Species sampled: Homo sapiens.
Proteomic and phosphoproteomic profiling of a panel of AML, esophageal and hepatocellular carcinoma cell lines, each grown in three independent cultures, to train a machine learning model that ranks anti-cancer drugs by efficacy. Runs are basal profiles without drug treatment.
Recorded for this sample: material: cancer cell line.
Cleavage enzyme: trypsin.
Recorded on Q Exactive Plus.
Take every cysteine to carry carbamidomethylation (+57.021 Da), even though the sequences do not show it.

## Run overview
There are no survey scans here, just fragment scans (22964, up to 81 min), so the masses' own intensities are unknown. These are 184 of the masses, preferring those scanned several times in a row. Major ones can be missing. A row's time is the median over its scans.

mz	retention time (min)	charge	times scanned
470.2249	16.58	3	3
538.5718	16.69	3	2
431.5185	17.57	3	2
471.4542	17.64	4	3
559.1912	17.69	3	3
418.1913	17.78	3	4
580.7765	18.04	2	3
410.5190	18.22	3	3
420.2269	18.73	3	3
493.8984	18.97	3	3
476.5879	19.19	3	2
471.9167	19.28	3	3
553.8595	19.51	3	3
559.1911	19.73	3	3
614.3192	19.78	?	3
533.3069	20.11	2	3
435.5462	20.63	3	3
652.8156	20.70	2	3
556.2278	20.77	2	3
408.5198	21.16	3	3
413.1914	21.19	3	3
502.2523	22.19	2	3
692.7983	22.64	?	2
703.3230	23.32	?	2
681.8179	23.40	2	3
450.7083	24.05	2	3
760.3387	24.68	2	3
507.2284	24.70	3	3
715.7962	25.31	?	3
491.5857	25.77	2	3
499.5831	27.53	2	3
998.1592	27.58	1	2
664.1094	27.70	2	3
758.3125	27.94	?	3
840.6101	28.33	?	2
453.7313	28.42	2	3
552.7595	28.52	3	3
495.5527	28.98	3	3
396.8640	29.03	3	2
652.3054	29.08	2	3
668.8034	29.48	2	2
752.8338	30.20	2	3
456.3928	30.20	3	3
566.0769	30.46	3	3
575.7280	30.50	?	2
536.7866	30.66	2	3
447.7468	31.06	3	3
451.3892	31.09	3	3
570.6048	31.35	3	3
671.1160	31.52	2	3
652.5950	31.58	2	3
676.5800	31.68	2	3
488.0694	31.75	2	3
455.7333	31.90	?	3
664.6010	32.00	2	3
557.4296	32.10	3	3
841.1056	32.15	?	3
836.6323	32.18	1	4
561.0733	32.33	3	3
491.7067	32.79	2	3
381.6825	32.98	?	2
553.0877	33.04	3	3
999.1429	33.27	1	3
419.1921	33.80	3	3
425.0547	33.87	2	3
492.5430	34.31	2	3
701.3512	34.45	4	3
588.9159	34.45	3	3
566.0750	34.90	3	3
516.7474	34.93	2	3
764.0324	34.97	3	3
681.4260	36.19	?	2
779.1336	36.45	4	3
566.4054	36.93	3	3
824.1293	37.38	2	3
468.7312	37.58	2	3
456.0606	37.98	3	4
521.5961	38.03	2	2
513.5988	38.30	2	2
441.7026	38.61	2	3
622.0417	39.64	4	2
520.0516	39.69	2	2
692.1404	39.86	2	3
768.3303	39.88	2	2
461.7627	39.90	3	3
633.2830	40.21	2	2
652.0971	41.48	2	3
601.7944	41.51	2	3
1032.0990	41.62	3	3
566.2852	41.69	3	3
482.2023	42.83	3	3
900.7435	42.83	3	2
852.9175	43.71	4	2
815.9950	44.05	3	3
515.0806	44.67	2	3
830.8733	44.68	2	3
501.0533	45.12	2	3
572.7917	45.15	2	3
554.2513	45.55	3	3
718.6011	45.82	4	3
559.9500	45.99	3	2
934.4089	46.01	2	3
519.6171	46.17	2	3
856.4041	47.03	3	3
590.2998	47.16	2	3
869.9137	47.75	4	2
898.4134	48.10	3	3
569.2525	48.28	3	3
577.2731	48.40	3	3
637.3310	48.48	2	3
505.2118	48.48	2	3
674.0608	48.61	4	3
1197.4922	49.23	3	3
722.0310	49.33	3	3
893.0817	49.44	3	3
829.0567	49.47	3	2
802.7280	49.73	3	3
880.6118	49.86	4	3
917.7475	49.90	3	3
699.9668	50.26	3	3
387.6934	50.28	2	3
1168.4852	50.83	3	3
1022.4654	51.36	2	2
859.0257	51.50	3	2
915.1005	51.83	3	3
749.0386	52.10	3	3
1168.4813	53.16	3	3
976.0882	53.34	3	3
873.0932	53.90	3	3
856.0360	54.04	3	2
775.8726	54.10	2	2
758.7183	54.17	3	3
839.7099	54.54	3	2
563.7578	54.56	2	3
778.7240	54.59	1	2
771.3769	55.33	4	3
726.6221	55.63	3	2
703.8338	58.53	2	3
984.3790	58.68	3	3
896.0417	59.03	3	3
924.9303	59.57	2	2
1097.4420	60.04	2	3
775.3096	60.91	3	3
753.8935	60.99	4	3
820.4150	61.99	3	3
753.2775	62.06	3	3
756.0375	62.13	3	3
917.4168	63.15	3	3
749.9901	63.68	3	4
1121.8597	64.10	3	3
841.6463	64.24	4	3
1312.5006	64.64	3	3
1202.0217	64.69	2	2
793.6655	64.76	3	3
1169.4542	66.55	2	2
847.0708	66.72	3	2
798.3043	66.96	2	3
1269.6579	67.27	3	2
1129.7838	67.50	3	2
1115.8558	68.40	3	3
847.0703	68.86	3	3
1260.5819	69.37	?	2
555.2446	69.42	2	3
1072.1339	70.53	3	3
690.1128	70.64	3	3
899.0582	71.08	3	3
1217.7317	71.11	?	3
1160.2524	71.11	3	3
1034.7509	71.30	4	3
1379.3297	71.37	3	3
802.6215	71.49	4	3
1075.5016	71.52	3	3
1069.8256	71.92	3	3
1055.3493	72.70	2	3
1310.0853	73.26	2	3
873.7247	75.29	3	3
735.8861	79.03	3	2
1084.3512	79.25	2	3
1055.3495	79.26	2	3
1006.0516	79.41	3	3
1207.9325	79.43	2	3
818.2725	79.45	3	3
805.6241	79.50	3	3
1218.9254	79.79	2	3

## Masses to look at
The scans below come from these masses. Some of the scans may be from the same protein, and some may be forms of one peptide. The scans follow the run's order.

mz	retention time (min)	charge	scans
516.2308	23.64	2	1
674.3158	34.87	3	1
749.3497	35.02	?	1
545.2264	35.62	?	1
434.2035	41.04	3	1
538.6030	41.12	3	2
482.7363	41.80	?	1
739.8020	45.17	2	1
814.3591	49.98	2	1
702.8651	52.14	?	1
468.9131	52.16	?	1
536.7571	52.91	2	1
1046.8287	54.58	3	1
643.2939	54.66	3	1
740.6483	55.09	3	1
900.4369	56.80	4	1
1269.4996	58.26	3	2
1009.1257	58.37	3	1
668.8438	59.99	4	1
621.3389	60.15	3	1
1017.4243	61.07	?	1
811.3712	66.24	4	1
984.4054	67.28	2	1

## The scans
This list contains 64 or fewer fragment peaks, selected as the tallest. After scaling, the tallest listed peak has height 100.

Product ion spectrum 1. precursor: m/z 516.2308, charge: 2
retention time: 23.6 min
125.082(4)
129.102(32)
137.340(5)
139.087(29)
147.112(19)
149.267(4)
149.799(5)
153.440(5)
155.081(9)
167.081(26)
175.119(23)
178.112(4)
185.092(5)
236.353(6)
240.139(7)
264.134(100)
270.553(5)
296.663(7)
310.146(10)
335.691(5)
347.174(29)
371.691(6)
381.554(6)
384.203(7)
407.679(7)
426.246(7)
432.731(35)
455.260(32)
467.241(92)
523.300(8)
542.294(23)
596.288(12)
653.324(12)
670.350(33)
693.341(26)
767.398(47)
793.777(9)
Best hit: S[Phospho]PPQSPGPGK (confident)
Protein: Thioredoxin reductase 3 (TXNRD3, Q86VQ6)
Ions assigned: y1 at 147.112; y5 at 455.260; y6 at 542.294; y7 at 670.350; y8 at 767.398; y8(2+) at 384.203; y9(2+) at 432.731; y1-H2O at 129.102; y7-NH3 at 653.324; b2-H3PO4 at 167.081; b3-H3PO4 at 264.134; p-H3PO4(2+) at 467.241; internal PG at 155.081; internal SP at 185.092

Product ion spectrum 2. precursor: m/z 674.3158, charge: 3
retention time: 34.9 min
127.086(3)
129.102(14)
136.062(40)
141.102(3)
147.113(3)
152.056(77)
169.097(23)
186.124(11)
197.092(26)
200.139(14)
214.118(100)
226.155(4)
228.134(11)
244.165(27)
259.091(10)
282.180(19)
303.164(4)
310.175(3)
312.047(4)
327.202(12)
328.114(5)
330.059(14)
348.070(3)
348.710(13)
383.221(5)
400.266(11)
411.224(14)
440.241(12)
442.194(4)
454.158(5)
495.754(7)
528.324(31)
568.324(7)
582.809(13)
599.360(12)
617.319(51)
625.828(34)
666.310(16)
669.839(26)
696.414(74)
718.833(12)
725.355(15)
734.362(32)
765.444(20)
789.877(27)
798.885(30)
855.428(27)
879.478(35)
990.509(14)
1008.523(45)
Best hit: VNLEESSGVENS[Phospho]PAGARPK (confident)
Protein: Sec1 family domain-containing protein 1 (SCFD1, Q8WVM8)
Ions assigned: y1 at 147.113; y2 at 244.165; y3 at 400.266; y5 at 528.324; y6 at 599.360; y7 at 696.414; y7(2+) at 348.710; y14(2+) at 718.833; b2 at 214.118; b3 at 327.202; y1-H2O at 129.102; y2-H2O at 226.155; y8-H3PO4(2+) at 383.221; y9-H3PO4 at 879.478; y9-H3PO4(2+) at 440.241; y10-H3PO4 at 1008.523; y12-H3PO4(2+) at 582.809; y13-H2O(2+) at 666.310; y14-H3PO4(2+) at 669.839; y15-H3PO4(2+) at 734.362; y16-H3PO4(2+) at 798.885; y17-H3PO4(2+) at 855.428; b2-NH3 at 197.092; b3-NH3 at 310.175; a2 at 186.124; internal PA-CO at 141.102; internal PA at 169.097; internal NL-CO at 200.139; internal NL at 228.134; internal EE at 259.091

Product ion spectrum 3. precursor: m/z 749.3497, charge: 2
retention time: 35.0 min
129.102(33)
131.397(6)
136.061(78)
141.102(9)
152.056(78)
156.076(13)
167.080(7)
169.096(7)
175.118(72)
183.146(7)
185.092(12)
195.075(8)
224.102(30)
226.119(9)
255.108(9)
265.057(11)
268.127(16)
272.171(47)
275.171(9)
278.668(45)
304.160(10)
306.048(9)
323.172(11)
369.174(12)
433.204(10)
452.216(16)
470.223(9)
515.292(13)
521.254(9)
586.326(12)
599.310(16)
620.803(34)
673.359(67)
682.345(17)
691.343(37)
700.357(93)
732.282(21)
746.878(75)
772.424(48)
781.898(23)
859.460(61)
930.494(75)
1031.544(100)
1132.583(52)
Best hit: S[Phospho]PTTTASVSATAAPR (fairly confident); else SPT[Phospho]TTASVSATAAPR (doubtful)
The doubt is over which residue is modified.
Protein: ETS-related transcription factor Elf-2 (ELF2, Q15723)
Ions assigned (first sequence): y1 at 175.118; y2 at 272.171; y5 at 515.292; y6 at 586.326; y7 at 673.359; y8 at 772.424; y9 at 859.460; y10 at 930.494; y11 at 1031.544; y12 at 1132.583; b2 at 265.057; b2-H3PO4 at 167.080; b3-H3PO4 at 268.127; b4-H3PO4 at 369.174; b5-H3PO4 at 470.223; p-H3PO4(2+) at 700.357; internal AP-CO at 141.102; internal AP at 169.096

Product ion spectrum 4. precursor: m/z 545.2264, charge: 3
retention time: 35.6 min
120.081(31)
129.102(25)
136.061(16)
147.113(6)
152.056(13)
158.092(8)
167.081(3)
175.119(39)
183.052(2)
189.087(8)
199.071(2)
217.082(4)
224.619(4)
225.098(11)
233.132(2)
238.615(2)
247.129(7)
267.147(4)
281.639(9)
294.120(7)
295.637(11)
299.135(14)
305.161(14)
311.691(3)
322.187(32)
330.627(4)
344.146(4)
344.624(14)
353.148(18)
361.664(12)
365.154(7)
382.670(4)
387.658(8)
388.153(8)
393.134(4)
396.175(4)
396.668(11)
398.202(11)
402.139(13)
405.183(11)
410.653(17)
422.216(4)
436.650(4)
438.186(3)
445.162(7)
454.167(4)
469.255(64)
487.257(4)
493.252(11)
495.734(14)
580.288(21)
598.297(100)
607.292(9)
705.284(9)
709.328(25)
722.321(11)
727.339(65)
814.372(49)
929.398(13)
Best hit: KS[Phospho]HSANDSEEFFR (leaning); else KSHS[Phospho]ANDSEEFFR (doubtful)
The doubt is over which residue is modified.
Protein: Uncharacterized protein KIAA0930 (KIAA0930, Q6ICG6)
Ions assigned (first sequence): y1 at 175.119; y2 at 322.187; y3 at 469.255; y4 at 598.297; y5 at 727.339; y6 at 814.372; y7 at 929.398; b3(2+) at 217.082; b7(2+) at 410.653; b8(2+) at 454.167; y1-NH3 at 158.092; y2-NH3 at 305.161; y4-H2O at 580.288; y5-H2O at 709.328; b4-H3PO4 at 422.216; b5-H3PO4 at 493.252; b5-H3PO4(2+) at 247.129; b6-H3PO4 at 607.292; b6-NH3(2+) at 344.624; b7-H3PO4 at 722.321; b7-H3PO4(2+) at 361.664; b7-NH3(2+) at 402.139; b8-H3PO4(2+) at 405.183; b8-H2O(2+) at 445.162; internal HS at 225.098; immonium F at 120.081

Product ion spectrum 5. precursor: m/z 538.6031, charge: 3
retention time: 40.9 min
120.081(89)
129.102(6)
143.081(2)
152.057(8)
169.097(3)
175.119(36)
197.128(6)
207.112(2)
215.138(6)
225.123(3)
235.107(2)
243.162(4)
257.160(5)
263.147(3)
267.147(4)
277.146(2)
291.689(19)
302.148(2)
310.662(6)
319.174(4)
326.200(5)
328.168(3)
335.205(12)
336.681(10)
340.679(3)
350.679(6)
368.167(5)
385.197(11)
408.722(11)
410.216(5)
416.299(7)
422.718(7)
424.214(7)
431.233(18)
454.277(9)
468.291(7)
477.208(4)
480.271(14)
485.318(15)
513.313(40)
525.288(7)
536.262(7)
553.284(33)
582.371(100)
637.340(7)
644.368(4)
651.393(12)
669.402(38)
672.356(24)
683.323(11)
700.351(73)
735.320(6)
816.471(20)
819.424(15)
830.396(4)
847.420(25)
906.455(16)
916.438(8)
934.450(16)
Best hit: NNRPAFFSPS[Phospho]LKR (confident)
Protein: Uncharacterized protein KIAA0930 (KIAA0930, Q6ICG6)
Ions assigned: y1 at 175.119; y3 at 416.299; y5(2+) at 340.679; b3 at 385.197; b5 at 553.284; b5(2+) at 277.146; b6 at 700.351; b6(2+) at 350.679; b7 at 847.420; b7(2+) at 424.214; b8 at 934.450; y4-H3PO4 at 485.318; y4-H3PO4(2+) at 243.162; y5-H3PO4 at 582.371; y5-H3PO4(2+) at 291.689; y6-H3PO4 at 669.402; y6-H3PO4(2+) at 335.205; y7-H3PO4 at 816.471; y11-H3PO4(2+) at 644.368; b3-NH3 at 368.167; b5-NH3 at 536.262; b6-NH3 at 683.323; b7-NH3 at 830.396; b8-H2O at 916.438; a5 at 525.288; a6 at 672.356; a7 at 819.424; a8 at 906.455; internal PA at 169.097; internal FS-CO at 207.112; internal FS at 235.107; immonium F at 120.081

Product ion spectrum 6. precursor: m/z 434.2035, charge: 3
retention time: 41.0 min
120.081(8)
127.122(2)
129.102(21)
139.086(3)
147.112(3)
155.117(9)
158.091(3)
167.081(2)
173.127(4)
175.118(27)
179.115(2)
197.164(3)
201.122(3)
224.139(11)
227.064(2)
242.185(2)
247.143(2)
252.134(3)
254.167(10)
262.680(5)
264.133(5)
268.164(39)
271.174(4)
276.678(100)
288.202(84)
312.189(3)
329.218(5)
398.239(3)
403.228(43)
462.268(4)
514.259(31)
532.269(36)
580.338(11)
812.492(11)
Best hit: KLSCS[Phospho]LEDLR (confident)
Protein: Liprin-beta-2 (PPFIBP2, Q8ND30)
Ions assigned: y1 at 175.118; y2 at 288.202; y3 at 403.228; y4 at 532.269; b2 at 242.185; b3 at 329.218; y1-NH3 at 158.091; y2-NH3 at 271.174; y4-H2O at 514.259; b3-NH3 at 312.189; internal LS-CO at 173.127; internal LS at 201.122

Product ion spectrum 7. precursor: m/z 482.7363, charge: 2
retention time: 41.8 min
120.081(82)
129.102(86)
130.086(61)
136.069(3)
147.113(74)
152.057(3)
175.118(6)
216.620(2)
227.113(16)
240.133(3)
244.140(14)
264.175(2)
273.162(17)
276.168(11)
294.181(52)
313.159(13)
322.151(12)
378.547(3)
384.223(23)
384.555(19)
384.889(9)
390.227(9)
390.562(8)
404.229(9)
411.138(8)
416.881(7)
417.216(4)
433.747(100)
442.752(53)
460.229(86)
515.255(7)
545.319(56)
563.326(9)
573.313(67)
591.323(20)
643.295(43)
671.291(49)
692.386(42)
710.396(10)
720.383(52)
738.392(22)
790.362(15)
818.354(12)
Best hit: SRS[Phospho]FIFK (fairly confident)
Protein: Dual adapter for phosphotyrosine and 3-phosphotyrosine and 3-phosphoinositide (DAPP1, Q9UN19)
Ions assigned: y1 at 147.113; y2 at 294.181; b2 at 244.140; b3 at 411.138; b5 at 671.291; b6 at 818.354; y1-H2O at 129.102; y1-NH3 at 130.086; y2-H2O at 276.168; y6-H3PO4(2+) at 390.227; b2-NH3 at 227.113; b3-H3PO4 at 313.159; b4-H3PO4 at 460.229; b5-H3PO4 at 573.313; b6-H3PO4 at 720.383; a5 at 643.295; a6 at 790.362; p-H3PO4(2+) at 433.747; immonium F at 120.081

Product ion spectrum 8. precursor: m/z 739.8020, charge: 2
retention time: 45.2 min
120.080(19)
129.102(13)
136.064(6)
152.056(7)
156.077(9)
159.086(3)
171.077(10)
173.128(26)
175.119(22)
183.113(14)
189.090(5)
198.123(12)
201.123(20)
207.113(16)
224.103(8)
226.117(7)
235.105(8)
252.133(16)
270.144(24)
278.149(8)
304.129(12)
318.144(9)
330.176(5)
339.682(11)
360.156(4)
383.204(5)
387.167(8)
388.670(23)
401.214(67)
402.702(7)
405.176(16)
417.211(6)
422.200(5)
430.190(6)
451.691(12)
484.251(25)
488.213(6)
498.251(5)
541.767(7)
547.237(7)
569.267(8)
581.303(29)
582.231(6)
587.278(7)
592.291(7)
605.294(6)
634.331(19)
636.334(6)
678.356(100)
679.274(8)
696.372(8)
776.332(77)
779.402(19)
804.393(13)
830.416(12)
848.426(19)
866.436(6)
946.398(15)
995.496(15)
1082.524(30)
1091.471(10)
Best hit: VTSFS[Phospho]TPPT[Phospho]PER (tentative); else VTS[Phospho]FSTPPT[Phospho]PER (tentative)
The doubt is over which residue is modified.
Protein: Uncharacterized protein KIAA0930 (KIAA0930, Q6ICG6)
Ions assigned (first sequence): y1 at 175.119; y3 at 401.214; y4 at 582.231; y5 at 679.274; y6 at 776.332; y6(2+) at 388.670; b2 at 201.123; y3-H2O at 383.204; y4-H3PO4 at 484.251; y5-H3PO4 at 581.303; y6-H3PO4 at 678.356; y6-H3PO4(2+) at 339.682; y7-H3PO4 at 779.402; y7-H2O(2+) at 430.190; y8-H3PO4 at 946.398; y9-H3PO4(2+) at 547.237; b2-H2O at 183.113; b3-H2O at 270.144; b4-H2O at 417.211; b6-H3PO4 at 605.294; a2 at 173.128; internal SF-CO at 207.113; internal SF at 235.105; immonium F at 120.080

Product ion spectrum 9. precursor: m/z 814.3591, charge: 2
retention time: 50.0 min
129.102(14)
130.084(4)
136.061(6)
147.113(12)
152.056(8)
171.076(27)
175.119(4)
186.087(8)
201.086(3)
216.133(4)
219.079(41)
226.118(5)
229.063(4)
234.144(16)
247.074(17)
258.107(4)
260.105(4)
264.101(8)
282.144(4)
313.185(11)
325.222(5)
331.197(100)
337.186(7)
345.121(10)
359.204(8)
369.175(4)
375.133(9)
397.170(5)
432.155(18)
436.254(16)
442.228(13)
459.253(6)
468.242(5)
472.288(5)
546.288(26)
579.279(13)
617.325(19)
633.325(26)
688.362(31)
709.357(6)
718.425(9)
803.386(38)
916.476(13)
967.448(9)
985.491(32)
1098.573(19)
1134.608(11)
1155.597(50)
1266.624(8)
Best hit: DMQGLS[Phospho]LDAASQPSK (fairly confident)
Protein: Multivesicular body subunit 12A (MVB12A, Q96EY5)
Ions assigned: y1 at 147.113; y2 at 234.144; y3 at 331.197; y4 at 459.253; y5 at 546.288; y6 at 617.325; y7 at 688.362; y8 at 803.386; y9 at 916.476; b2 at 247.074; b3 at 375.133; b4 at 432.155; y1-H2O at 129.102; y1-NH3 at 130.084; y2-H2O at 216.133; y3-H2O at 313.185; y4-NH3 at 442.228; y10-H3PO4 at 985.491; y11-H3PO4 at 1098.573; y12-H3PO4 at 1155.597; b2-H2O at 229.063; a2 at 219.079; internal QG at 186.087; internal QP at 226.118; internal DAA at 258.107; internal MQ at 260.105

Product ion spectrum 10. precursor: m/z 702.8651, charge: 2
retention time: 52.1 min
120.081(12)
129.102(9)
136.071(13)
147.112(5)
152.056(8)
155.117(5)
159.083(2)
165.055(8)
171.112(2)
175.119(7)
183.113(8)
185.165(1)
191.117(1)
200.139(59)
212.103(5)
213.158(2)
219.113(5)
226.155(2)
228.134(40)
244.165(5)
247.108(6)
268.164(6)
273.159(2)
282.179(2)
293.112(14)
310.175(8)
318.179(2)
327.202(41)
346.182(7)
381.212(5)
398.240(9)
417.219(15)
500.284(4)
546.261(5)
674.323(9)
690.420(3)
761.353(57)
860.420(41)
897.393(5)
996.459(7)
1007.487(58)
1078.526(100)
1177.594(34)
Best hit: NLVAFVSQEAGNR (confident)
Protein: Proteasome assembly chaperone 3 (PSMG3, Q9BT73)
Ions assigned: y1 at 175.119; y3 at 346.182; y4 at 417.219; y5 at 546.261; y6 at 674.323; y7 at 761.353; y8 at 860.420; y9 at 1007.487; y10 at 1078.526; y11 at 1177.594; b2 at 228.134; b3 at 327.202; b4 at 398.240; b3-NH3 at 310.175; b4-NH3 at 381.212; a2 at 200.139; internal VA at 171.112; internal LV-CO at 185.165; internal AF-CO at 191.117; internal LV at 213.158; internal AF at 219.113; internal VAF at 318.179; immonium F at 120.081

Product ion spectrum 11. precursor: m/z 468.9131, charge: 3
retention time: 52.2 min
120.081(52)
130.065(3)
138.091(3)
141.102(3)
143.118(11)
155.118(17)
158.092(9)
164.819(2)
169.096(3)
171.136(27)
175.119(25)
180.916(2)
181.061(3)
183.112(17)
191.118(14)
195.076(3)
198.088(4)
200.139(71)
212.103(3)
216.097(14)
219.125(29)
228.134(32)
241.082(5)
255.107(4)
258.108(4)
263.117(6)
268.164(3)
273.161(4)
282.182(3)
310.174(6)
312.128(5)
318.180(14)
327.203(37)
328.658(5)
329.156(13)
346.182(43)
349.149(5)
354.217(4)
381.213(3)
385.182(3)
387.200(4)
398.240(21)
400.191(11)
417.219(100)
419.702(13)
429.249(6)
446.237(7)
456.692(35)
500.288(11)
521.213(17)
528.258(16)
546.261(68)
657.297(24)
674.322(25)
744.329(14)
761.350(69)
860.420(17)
The same neutral mass as scan 10, at another charge and at about the same time. The peaks in common include that scan's b4, y1, y3, y4, y5, y6, y7 and y8.
Best hit: NLVAFVSQEAGNR (confident)
Protein: Proteasome assembly chaperone 3 (PSMG3, Q9BT73)
Ions assigned: y1 at 175.119; y3 at 346.182; y4 at 417.219; y5 at 546.261; y6 at 674.322; y7 at 761.350; y8 at 860.420; b2 at 228.134; b3 at 327.203; b4 at 398.240; y1-NH3 at 158.092; y3-NH3 at 329.156; y4-NH3 at 400.191; y6-NH3 at 657.297; y6-H2O(2+) at 328.658; y7-NH3 at 744.329; b3-NH3 at 310.174; b4-NH3 at 381.213; a2 at 200.139; internal SQ-H2O at 198.088; internal SQ at 216.097; internal QE at 258.108; internal VAF at 318.180; immonium F at 120.081

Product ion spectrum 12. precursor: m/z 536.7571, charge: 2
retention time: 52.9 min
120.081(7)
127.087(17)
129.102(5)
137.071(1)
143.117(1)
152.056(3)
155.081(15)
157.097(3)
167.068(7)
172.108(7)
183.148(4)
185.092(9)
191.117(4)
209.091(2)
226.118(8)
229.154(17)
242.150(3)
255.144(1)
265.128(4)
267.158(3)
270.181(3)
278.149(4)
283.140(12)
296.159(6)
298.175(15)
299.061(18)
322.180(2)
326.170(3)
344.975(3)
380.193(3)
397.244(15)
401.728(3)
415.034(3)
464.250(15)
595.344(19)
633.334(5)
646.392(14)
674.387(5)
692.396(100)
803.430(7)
Best hit: GPQPPTVS[Phospho]PI (tentative)
Protein: 28S rRNA (cytosine(4447)-C(5))-methyltransferase (NOP2, P46087), if the peptide is right
Ions assigned: y2 at 229.154; b2 at 155.081; b3 at 283.140; b4 at 380.193; y3-H3PO4 at 298.175; y4-H3PO4 at 397.244; y6-H3PO4 at 595.344; y7-H3PO4 at 692.396; b2-H2O at 137.071; b3-H2O at 265.128; a2 at 127.087; a3 at 255.144; internal PQ at 226.118; internal PPT-H2O at 278.149; internal PPT at 296.159

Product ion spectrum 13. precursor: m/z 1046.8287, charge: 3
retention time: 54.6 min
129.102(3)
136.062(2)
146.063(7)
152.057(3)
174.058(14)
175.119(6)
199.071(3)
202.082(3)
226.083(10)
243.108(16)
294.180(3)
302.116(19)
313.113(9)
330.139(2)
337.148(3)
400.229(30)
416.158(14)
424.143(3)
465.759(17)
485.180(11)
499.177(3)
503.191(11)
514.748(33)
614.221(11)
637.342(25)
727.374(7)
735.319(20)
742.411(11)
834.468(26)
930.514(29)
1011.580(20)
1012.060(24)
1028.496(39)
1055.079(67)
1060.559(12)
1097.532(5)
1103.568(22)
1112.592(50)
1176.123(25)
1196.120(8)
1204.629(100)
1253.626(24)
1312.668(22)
Best hit: [Acetyl]-MQNSEGGADSPASVALRPSAAAPPVPAS[Phospho]PQR (fairly confident)
Protein: DNA-binding protein RFX2 (RFX2, P48378)
Ions assigned: y1 at 175.119; y3 at 400.229; y6 at 735.319; y9 at 1028.496; y9(2+) at 514.748; y21(2+) at 1060.559; b1 at 174.058; b2 at 302.116; b3 at 416.158; b4 at 503.191; y6-H3PO4 at 637.342; y9-H3PO4 at 930.514; y9-H3PO4(2+) at 465.759; y15-H3PO4(2+) at 742.411; y17-H3PO4(2+) at 834.468; y22-H3PO4(2+) at 1055.079; y23-H3PO4(2+) at 1112.592; b4-H2O at 485.180; b5-H2O at 614.221; a1 at 146.063; internal NS at 202.082; internal QN at 243.108; internal PPV at 294.180; internal QNS at 330.139

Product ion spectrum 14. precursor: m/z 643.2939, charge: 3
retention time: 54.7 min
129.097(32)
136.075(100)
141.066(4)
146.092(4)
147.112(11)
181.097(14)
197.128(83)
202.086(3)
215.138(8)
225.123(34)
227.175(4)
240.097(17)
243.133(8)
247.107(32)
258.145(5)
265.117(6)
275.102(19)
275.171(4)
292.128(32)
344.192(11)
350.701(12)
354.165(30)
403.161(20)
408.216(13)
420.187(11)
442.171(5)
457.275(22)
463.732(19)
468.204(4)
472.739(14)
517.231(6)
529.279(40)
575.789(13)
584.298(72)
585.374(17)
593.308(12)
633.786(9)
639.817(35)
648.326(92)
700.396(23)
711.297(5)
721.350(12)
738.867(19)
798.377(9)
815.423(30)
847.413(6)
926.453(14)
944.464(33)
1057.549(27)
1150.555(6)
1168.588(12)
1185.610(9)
Best hit: [Gln->pyro-Glu]-QLEYQQLEDDKLS[Phospho]QK (confident)
Protein: Band 4.1-like protein 3 (EPB41L3, Q9Y2J2)
Ions assigned: y1 at 147.112; y2 at 275.171; y3 at 442.171; y6 at 798.377; b2 at 225.123; b3 at 354.165; b4 at 517.231; y2-NH3 at 258.145; y3-H3PO4 at 344.192; y4-H3PO4 at 457.275; y5-H3PO4 at 585.374; y6-H3PO4 at 700.396; y6-H3PO4(2+) at 350.701; y7-H3PO4 at 815.423; y7-H3PO4(2+) at 408.216; y8-H3PO4 at 944.464; y8-H3PO4(2+) at 472.739; y9-H3PO4 at 1057.549; y9-H3PO4(2+) at 529.279; y10-H3PO4 at 1185.610; y10-H3PO4(2+) at 593.308; y10-NH3(2+) at 633.786; y12-H3PO4(2+) at 738.867; a2 at 197.128; internal LE-CO at 215.138; internal LE at 243.133; internal YQ at 292.128; internal YQQ at 420.187; immonium Y at 136.075

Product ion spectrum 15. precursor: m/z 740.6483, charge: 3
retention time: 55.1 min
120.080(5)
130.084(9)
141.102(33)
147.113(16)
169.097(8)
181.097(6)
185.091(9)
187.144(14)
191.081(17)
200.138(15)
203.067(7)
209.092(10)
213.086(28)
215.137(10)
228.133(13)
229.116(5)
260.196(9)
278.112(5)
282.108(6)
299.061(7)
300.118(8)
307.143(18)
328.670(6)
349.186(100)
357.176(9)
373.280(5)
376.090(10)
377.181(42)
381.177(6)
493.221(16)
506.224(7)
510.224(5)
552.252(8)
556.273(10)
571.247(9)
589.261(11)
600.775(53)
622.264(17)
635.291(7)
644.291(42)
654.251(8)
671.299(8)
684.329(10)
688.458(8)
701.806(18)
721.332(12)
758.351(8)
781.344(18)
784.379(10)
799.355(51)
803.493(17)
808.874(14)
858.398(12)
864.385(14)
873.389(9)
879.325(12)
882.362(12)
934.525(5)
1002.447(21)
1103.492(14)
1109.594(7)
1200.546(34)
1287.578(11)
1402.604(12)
Best hit: [Gln->pyro-Glu]-QPS[Phospho]VETLDSPTGSHVEWCK (confident)
Protein: Phosphatidylinositol-3-phosphate phosphatase MTMR1 (MTMR1, Q13613)
Ions assigned: y1 at 147.113; y2 at 307.143; y3 at 493.221; y4 at 622.264; y5 at 721.332; y6 at 858.398; y8 at 1002.447; y9 at 1103.492; y9(2+) at 552.252; y10 at 1200.546; y10(2+) at 600.775; y11 at 1287.578; y11(2+) at 644.291; y12 at 1402.604; y12(2+) at 701.806; y13(2+) at 758.351; y14(2+) at 808.874; y15(2+) at 873.389; b2 at 209.092; b3 at 376.090; y1-NH3 at 130.084; y11-H2O(2+) at 635.291; y15-H2O(2+) at 864.385; b2-H2O at 191.081; b3-H3PO4 at 278.112; b4-H3PO4 at 377.181; b5-H3PO4 at 506.224; a2 at 181.097; internal SP at 185.091; internal TL-CO at 187.144; internal DS at 203.067; internal TL at 215.137; internal VE at 229.116; internal DSP-H2O at 282.108; internal DSP at 300.118

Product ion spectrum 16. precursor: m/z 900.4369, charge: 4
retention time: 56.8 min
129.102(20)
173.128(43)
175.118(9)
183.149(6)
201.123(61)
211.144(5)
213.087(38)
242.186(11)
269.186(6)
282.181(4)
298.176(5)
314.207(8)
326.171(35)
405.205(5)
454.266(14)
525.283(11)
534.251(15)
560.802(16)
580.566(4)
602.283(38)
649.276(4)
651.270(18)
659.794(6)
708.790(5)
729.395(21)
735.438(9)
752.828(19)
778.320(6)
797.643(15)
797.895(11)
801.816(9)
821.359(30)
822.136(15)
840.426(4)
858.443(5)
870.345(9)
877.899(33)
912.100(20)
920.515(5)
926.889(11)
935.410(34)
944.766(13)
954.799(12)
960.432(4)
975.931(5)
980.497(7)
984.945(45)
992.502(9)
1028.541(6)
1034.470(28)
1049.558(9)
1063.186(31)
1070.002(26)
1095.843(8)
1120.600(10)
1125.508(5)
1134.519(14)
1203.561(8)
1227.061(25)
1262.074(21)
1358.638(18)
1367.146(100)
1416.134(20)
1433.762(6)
Best hit: SLIPDIKPLAGQEAVVDLHADDSRIS[Phospho]EDETER (fairly confident)
Protein: Apoptotic chromatin condensation inducer in the nucleus (ACIN1, Q9UKV3)
Ions assigned: y1 at 175.118; y3 at 405.205; y4 at 534.251; y5 at 649.276; y6 at 778.320; y10(2+) at 651.270; y11(2+) at 708.790; y13(2+) at 801.816; y14(2+) at 870.345; y14(3+) at 580.566; y15(2+) at 926.889; y25(3+) at 944.766; y29(3+) at 1095.843; y29(4+) at 822.136; b2 at 201.123; b3 at 314.207; y8-H3PO4 at 960.432; y10-H3PO4 at 1203.561; y10-H3PO4(2+) at 602.283; y11-H3PO4(2+) at 659.794; y13-H3PO4(2+) at 752.828; y14-H3PO4(2+) at 821.359; y15-H3PO4(2+) at 877.899; y16-H3PO4(2+) at 935.410; y17-H3PO4(2+) at 984.945; y19-H3PO4(2+) at 1070.002; y20-H3PO4(2+) at 1134.519; y22-H3PO4(2+) at 1227.061; a2 at 173.128; internal IP-CO at 183.149; internal IP at 211.144; internal PD at 213.087; internal IK at 242.186; internal PLA at 282.181; internal IPD at 326.171; internal PDIK at 454.266

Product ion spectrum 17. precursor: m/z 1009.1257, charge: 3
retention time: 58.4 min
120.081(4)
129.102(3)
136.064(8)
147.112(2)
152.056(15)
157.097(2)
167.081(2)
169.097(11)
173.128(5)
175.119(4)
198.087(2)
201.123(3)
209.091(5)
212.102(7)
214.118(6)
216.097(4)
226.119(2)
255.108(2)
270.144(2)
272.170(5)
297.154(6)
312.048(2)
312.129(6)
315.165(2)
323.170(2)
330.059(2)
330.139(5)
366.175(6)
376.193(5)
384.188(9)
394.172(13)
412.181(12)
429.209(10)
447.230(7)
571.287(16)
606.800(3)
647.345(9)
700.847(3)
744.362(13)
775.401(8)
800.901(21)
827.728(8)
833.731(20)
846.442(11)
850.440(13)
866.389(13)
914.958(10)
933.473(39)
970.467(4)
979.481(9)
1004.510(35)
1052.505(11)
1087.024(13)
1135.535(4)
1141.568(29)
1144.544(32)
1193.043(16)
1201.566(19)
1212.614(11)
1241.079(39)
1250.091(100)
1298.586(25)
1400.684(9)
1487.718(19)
Best hit: VGGTNPNGGS[Phospho]FEEVLSSTAHASAQSLAGGSR (confident)
Protein: Tumor protein D53 (TPD52L1, Q16890)
Ions assigned: y1 at 175.119; y4 at 376.193; y5 at 447.230; y7 at 647.345; y8 at 775.401; y9 at 846.442; y10 at 933.473; y11 at 1004.510; y12 at 1141.568; y12(2+) at 571.287; y13 at 1212.614; y13(2+) at 606.800; y15 at 1400.684; y15(2+) at 700.847; y16 at 1487.718; y16(2+) at 744.362; y17(2+) at 800.901; y18(2+) at 850.440; y19(2+) at 914.958; y20(2+) at 979.481; b2 at 157.097; b3 at 214.118; b4 at 315.165; b5 at 429.209; y20-H2O(2+) at 970.467; y24-H3PO4(2+) at 1144.544; y25-H3PO4(2+) at 1201.566; y26-H3PO4(2+) at 1250.091; b4-H2O at 297.154; b5-NH3 at 412.181; b26-H3PO4(2+) at 1241.079; a2 at 129.102; internal LS-CO at 173.128; internal TN-H2O at 198.087; internal LS at 201.123; internal NP at 212.102; internal TN at 216.097; internal GGTN at 330.139; immonium F at 120.081

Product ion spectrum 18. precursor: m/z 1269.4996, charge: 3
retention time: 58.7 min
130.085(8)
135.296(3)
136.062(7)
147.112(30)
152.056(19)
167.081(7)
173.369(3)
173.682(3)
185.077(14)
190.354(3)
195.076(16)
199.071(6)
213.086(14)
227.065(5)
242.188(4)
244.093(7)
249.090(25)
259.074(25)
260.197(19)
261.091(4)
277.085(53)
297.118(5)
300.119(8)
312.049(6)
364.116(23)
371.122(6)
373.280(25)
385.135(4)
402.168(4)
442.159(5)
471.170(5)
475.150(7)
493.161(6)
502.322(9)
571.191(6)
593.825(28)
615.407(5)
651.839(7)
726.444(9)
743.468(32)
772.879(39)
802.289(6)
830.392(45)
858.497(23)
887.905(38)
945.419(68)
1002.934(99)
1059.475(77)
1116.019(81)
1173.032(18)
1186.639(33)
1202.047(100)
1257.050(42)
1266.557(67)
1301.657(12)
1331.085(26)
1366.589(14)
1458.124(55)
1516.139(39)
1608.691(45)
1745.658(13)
Best hit: M[Oxidation]ESEGGADDS[Phospho]AEEGDLLDDDDNEDRGDDQLELIK (confident)
Protein: Heterogeneous nuclear ribonucleoproteins C1/C2 (HNRNPC, P07910)
Ions assigned: y1 at 147.112; y2 at 260.197; y3 at 373.280; y4 at 502.322; y5 at 615.407; y6 at 743.468; y7 at 858.497; y10 at 1186.639; y10(2+) at 593.825; y11 at 1301.657; y13(2+) at 772.879; y14(2+) at 830.392; y15(2+) at 887.905; y16(2+) at 945.419; y17(2+) at 1002.934; y18(2+) at 1059.475; y19(2+) at 1116.019; y21(2+) at 1202.047; y22(2+) at 1266.557; y23(2+) at 1331.085; y24(2+) at 1366.589; b2 at 277.085; b3 at 364.116; b4 at 493.161; y1-NH3 at 130.085; y2-H2O at 242.188; y6-NH3 at 726.444; y27-H3PO4(2+) at 1516.139; y30-H3PO4(2+) at 1608.691; b2-CH4SO at 213.086; b2-H2O at 259.074; b3-CH4SO at 300.119; b4-H2O at 475.150; a2 at 249.090; internal NE at 244.093

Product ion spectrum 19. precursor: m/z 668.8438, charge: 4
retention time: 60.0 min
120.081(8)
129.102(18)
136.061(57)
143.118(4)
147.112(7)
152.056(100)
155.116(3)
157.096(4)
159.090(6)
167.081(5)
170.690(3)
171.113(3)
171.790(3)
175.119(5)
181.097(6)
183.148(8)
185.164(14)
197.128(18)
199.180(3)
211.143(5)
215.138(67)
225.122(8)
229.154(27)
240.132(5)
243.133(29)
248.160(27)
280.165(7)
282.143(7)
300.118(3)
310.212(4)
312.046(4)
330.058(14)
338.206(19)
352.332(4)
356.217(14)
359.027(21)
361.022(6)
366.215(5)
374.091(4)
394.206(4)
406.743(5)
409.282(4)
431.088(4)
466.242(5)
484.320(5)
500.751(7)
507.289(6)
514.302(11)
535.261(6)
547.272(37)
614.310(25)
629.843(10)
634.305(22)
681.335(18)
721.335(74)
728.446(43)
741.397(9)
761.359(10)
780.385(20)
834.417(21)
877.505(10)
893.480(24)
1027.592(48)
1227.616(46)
Best hit: ELLVSQHTVQLVGGLS[Phospho]PLSSPSDTK (fairly confident)
Protein: Apoptotic chromatin condensation inducer in the nucleus (ACIN1, Q9UKV3)
Ions assigned: y1 at 147.112; y2 at 248.160; y5 at 547.272; y6 at 634.305; y7 at 721.335; y8 at 834.417; y9(2+) at 466.242; b2 at 243.133; b3 at 356.217; y1-H2O at 129.102; y10-H3PO4(2+) at 500.751; y13-H3PO4 at 1227.616; y13-H3PO4(2+) at 614.310; b2-H2O at 225.122; b3-H2O at 338.206; a2 at 215.138; internal PSD at 300.118

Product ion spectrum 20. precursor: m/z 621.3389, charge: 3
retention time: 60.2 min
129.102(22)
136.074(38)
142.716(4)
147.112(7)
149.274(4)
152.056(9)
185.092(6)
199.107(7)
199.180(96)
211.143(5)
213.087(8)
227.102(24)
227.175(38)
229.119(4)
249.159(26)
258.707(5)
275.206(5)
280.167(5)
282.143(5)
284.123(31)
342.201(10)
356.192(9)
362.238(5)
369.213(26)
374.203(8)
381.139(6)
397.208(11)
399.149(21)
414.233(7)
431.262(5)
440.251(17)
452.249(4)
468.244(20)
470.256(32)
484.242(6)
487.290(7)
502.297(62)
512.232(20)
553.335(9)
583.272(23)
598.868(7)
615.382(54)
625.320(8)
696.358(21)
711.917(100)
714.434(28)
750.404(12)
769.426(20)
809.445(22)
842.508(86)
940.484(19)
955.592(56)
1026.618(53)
Best hit: ILDPEGLALGAVIAS[Phospho]SKK (fairly confident); else ILDPEGLALGAVIASS[Phospho]KK (doubtful)
The doubt is over which residue is modified.
Protein: pre-rRNA 2'-O-ribose RNA methyltransferase FTSJ3 (FTSJ3, Q8IY81)
Ions assigned (first sequence): y1 at 147.112; y2 at 275.206; y3 at 362.238; y9 at 940.484; b2 at 227.175; b3 at 342.201; b6 at 625.320; b8 at 809.445; y1-H2O at 129.102; y4-H3PO4 at 431.262; y5-H3PO4 at 502.297; y6-H3PO4 at 615.382; y9-H3PO4 at 842.508; y10-H3PO4 at 955.592; y11-H3PO4 at 1026.618; y13-H3PO4(2+) at 598.868; y15-H3PO4(2+) at 711.917; y16-H3PO4(2+) at 769.426; a2 at 199.180; internal DP-CO at 185.092; internal PE-CO at 199.107; internal DP at 213.087; internal PE at 227.102; internal LD at 229.119; internal PEG at 284.123; internal PEGL at 397.208; internal DPEG at 399.149; internal PEGLA at 468.244

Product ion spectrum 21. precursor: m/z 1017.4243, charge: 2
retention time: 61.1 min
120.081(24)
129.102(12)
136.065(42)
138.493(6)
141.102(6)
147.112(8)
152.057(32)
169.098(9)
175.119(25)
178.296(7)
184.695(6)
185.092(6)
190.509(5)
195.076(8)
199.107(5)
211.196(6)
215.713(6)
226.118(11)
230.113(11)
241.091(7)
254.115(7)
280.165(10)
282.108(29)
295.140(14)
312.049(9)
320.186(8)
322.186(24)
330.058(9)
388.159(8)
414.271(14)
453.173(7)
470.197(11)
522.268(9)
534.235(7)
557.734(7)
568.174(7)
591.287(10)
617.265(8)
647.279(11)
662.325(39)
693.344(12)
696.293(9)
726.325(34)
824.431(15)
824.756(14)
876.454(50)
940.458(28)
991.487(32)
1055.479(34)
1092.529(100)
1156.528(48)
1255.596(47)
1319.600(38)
Best hit: TQS[Phospho]GNFYTDTLGM[Oxidation]AEFR (leaning); else T[Phospho]QSGNFYTDTLGM[Oxidation]AEFR (doubtful)
The doubt is over which residue is modified.
Protein: Liprin-beta-2 (PPFIBP2, Q8ND30)
Ions assigned (first sequence): y1 at 175.119; y2 at 322.186; y4 at 522.268; y6 at 726.325; y8 at 940.458; y9 at 1055.479; y10 at 1156.528; y11 at 1319.600; b2 at 230.113; b5 at 568.174; y6-CH4SO at 662.325; y8-CH4SO at 876.454; y9-CH4SO at 991.487; y10-CH4SO at 1092.529; y11-CH4SO at 1255.596; b5-H3PO4 at 470.197; b6-H3PO4 at 617.265; immonium F at 120.081

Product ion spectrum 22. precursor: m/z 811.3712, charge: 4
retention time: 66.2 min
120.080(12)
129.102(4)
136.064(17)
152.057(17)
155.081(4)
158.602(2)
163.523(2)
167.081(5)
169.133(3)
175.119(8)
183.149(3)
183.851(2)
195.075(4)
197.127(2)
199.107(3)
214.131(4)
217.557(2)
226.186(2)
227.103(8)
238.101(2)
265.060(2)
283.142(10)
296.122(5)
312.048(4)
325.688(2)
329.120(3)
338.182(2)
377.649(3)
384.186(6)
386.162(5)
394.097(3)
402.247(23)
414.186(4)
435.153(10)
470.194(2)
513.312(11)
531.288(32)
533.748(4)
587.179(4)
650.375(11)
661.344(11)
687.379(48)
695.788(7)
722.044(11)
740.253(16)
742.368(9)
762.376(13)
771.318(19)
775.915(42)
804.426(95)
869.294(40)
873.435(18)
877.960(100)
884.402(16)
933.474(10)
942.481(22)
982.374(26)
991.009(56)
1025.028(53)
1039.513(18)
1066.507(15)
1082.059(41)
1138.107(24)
Best hit: RGS[Phospho]MNNELLS[Phospho]PEFGPVRDPLADGVEGLGR (confident)
Protein: Membrane-associated phosphatidylinositol transfer protein 1 (PITPNM1, O00562)
Ions assigned: y1 at 175.119; y4 at 402.247; y5 at 531.288; y7 at 687.379; y9 at 873.435; y15(2+) at 775.915; y16(2+) at 804.426; y17(2+) at 877.960; y18(2+) at 942.481; y19(2+) at 991.009; b2 at 214.131; b6 at 740.253; b7 at 869.294; b7(2+) at 435.153; b8 at 982.374; y18-H2O(2+) at 933.474; y21-H3PO4(2+) at 1082.059; b4-H3PO4 at 414.186; b7-H3PO4 at 771.318; b7-H3PO4(2+) at 386.162; b8-H3PO4 at 884.402; b12-H3PO4(2+) at 695.788; internal GP at 155.081; internal PV-CO at 169.133; internal PV at 197.127; internal PE-CO at 199.107; internal PE at 227.103; internal S[Phospho]P at 265.060; internal S[Phospho]PE at 394.097; immonium F at 120.080

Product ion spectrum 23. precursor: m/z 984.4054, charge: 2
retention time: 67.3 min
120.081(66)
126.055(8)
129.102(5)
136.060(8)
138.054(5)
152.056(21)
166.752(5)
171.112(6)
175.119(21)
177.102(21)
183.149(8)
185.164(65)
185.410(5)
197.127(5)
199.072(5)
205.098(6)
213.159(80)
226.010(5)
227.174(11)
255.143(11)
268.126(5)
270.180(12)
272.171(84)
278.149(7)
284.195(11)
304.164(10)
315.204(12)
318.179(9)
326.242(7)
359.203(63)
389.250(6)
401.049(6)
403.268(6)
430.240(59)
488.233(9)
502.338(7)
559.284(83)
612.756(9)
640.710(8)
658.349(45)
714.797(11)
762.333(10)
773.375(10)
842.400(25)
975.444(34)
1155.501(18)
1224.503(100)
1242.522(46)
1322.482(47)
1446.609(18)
Best hit: VLLGFS[Phospho]SDES[Phospho]DVEASPR (tentative); else VLLGFSS[Phospho]DES[Phospho]DVEASPR (doubtful)
The doubt is over which residue is modified.
Protein: Inner nuclear membrane protein Man1 (LEMD3, Q9Y2U8)
Ions assigned (first sequence): y1 at 175.119; y2 at 272.171; y3 at 359.203; y4 at 430.240; y5 at 559.284; y6 at 658.349; y7 at 773.375; b2 at 213.159; b3 at 326.242; y2-NH3 at 255.143; y8-H3PO4 at 842.400; a2 at 185.164; internal LG at 171.112; internal GF-CO at 177.102; internal GF at 205.098; internal LL at 227.174; internal LLG at 284.195; internal LGF at 318.179; immonium F at 120.081

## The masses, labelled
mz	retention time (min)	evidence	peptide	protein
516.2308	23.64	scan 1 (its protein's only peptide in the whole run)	S[Phospho]PPQSPGPGK	TXNRD3 (rests on one peptide)
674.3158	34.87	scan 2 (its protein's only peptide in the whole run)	VNLEESSGVENS[Phospho]PAGARPK	SCFD1 (rests on one peptide)
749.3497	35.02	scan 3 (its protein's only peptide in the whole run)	S[Phospho]PTTTASVSATAAPR (site uncertain)	ELF2 (rests on one peptide)
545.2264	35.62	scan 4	KS[Phospho]HSANDSEEFFR (site uncertain)	KIAA0930
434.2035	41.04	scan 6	KLSCS[Phospho]LEDLR	PPFIBP2
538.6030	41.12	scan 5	NNRPAFFSPS[Phospho]LKR	KIAA0930
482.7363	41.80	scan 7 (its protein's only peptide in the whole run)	SRS[Phospho]FIFK	DAPP1 (rests on one peptide)
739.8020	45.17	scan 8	VTSFS[Phospho]TPPT[Phospho]PER (site uncertain)	KIAA0930
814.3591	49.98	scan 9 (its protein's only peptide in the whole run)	DMQGLS[Phospho]LDAASQPSK	MVB12A (rests on one peptide)
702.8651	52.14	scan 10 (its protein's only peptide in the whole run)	NLVAFVSQEAGNR	PSMG3 (rests on one peptide)
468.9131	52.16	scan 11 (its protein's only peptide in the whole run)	NLVAFVSQEAGNR	PSMG3 (rests on one peptide)
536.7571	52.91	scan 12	GPQPPTVS[Phospho]PI (uncertain)	NOP2, if the peptide is right
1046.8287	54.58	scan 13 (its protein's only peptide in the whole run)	[Acetyl]-MQNSEGGADSPASVALRPSAAAPPVPAS[Phospho]PQR	RFX2 (rests on one peptide)
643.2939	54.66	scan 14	[Gln->pyro-Glu]-QLEYQQLEDDKLS[Phospho]QK	EPB41L3
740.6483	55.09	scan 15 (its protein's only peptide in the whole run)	[Gln->pyro-Glu]-QPS[Phospho]VETLDSPTGSHVEWCK	MTMR1 (rests on one peptide)
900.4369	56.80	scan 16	SLIPDIKPLAGQEAVVDLHADDSRIS[Phospho]EDETER	ACIN1
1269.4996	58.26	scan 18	M[Oxidation]ESEGGADDS[Phospho]AEEGDLLDDDDNEDRGDDQLELIK	HNRNPC
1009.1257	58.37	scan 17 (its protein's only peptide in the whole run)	VGGTNPNGGS[Phospho]FEEVLSSTAHASAQSLAGGSR	TPD52L1 (rests on one peptide)
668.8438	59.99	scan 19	ELLVSQHTVQLVGGLS[Phospho]PLSSPSDTK	ACIN1
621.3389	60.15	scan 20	ILDPEGLALGAVIAS[Phospho]SKK (site uncertain)	FTSJ3
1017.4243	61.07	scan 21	TQS[Phospho]GNFYTDTLGM[Oxidation]AEFR (site uncertain)	PPFIBP2
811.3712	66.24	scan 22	RGS[Phospho]MNNELLS[Phospho]PEFGPVRDPLADGVEGLGR	PITPNM1
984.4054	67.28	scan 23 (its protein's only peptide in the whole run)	VLLGFS[Phospho]SDES[Phospho]DVEASPR (site uncertain)	LEMD3 (rests on one peptide)

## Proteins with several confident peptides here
- Scans 4, 5 and 8: 3 peptides of Uncharacterized protein KIAA0930 (KIAA0930, Q6ICG6). These scans cover residues 285-309 and 321-333 of its 404 residues.
- Scans 6 and 21: 2 peptides of Liprin-beta-2 (PPFIBP2, Q8ND30). These scans cover residues 383-392 and 510-526 of its 876 residues.
- Scans 16 and 19: 2 peptides of Apoptotic chromatin condensation inducer in the nucleus (ACIN1, Q9UKV3). These scans cover residues 463-487 and 873-904 of its 1341 residues.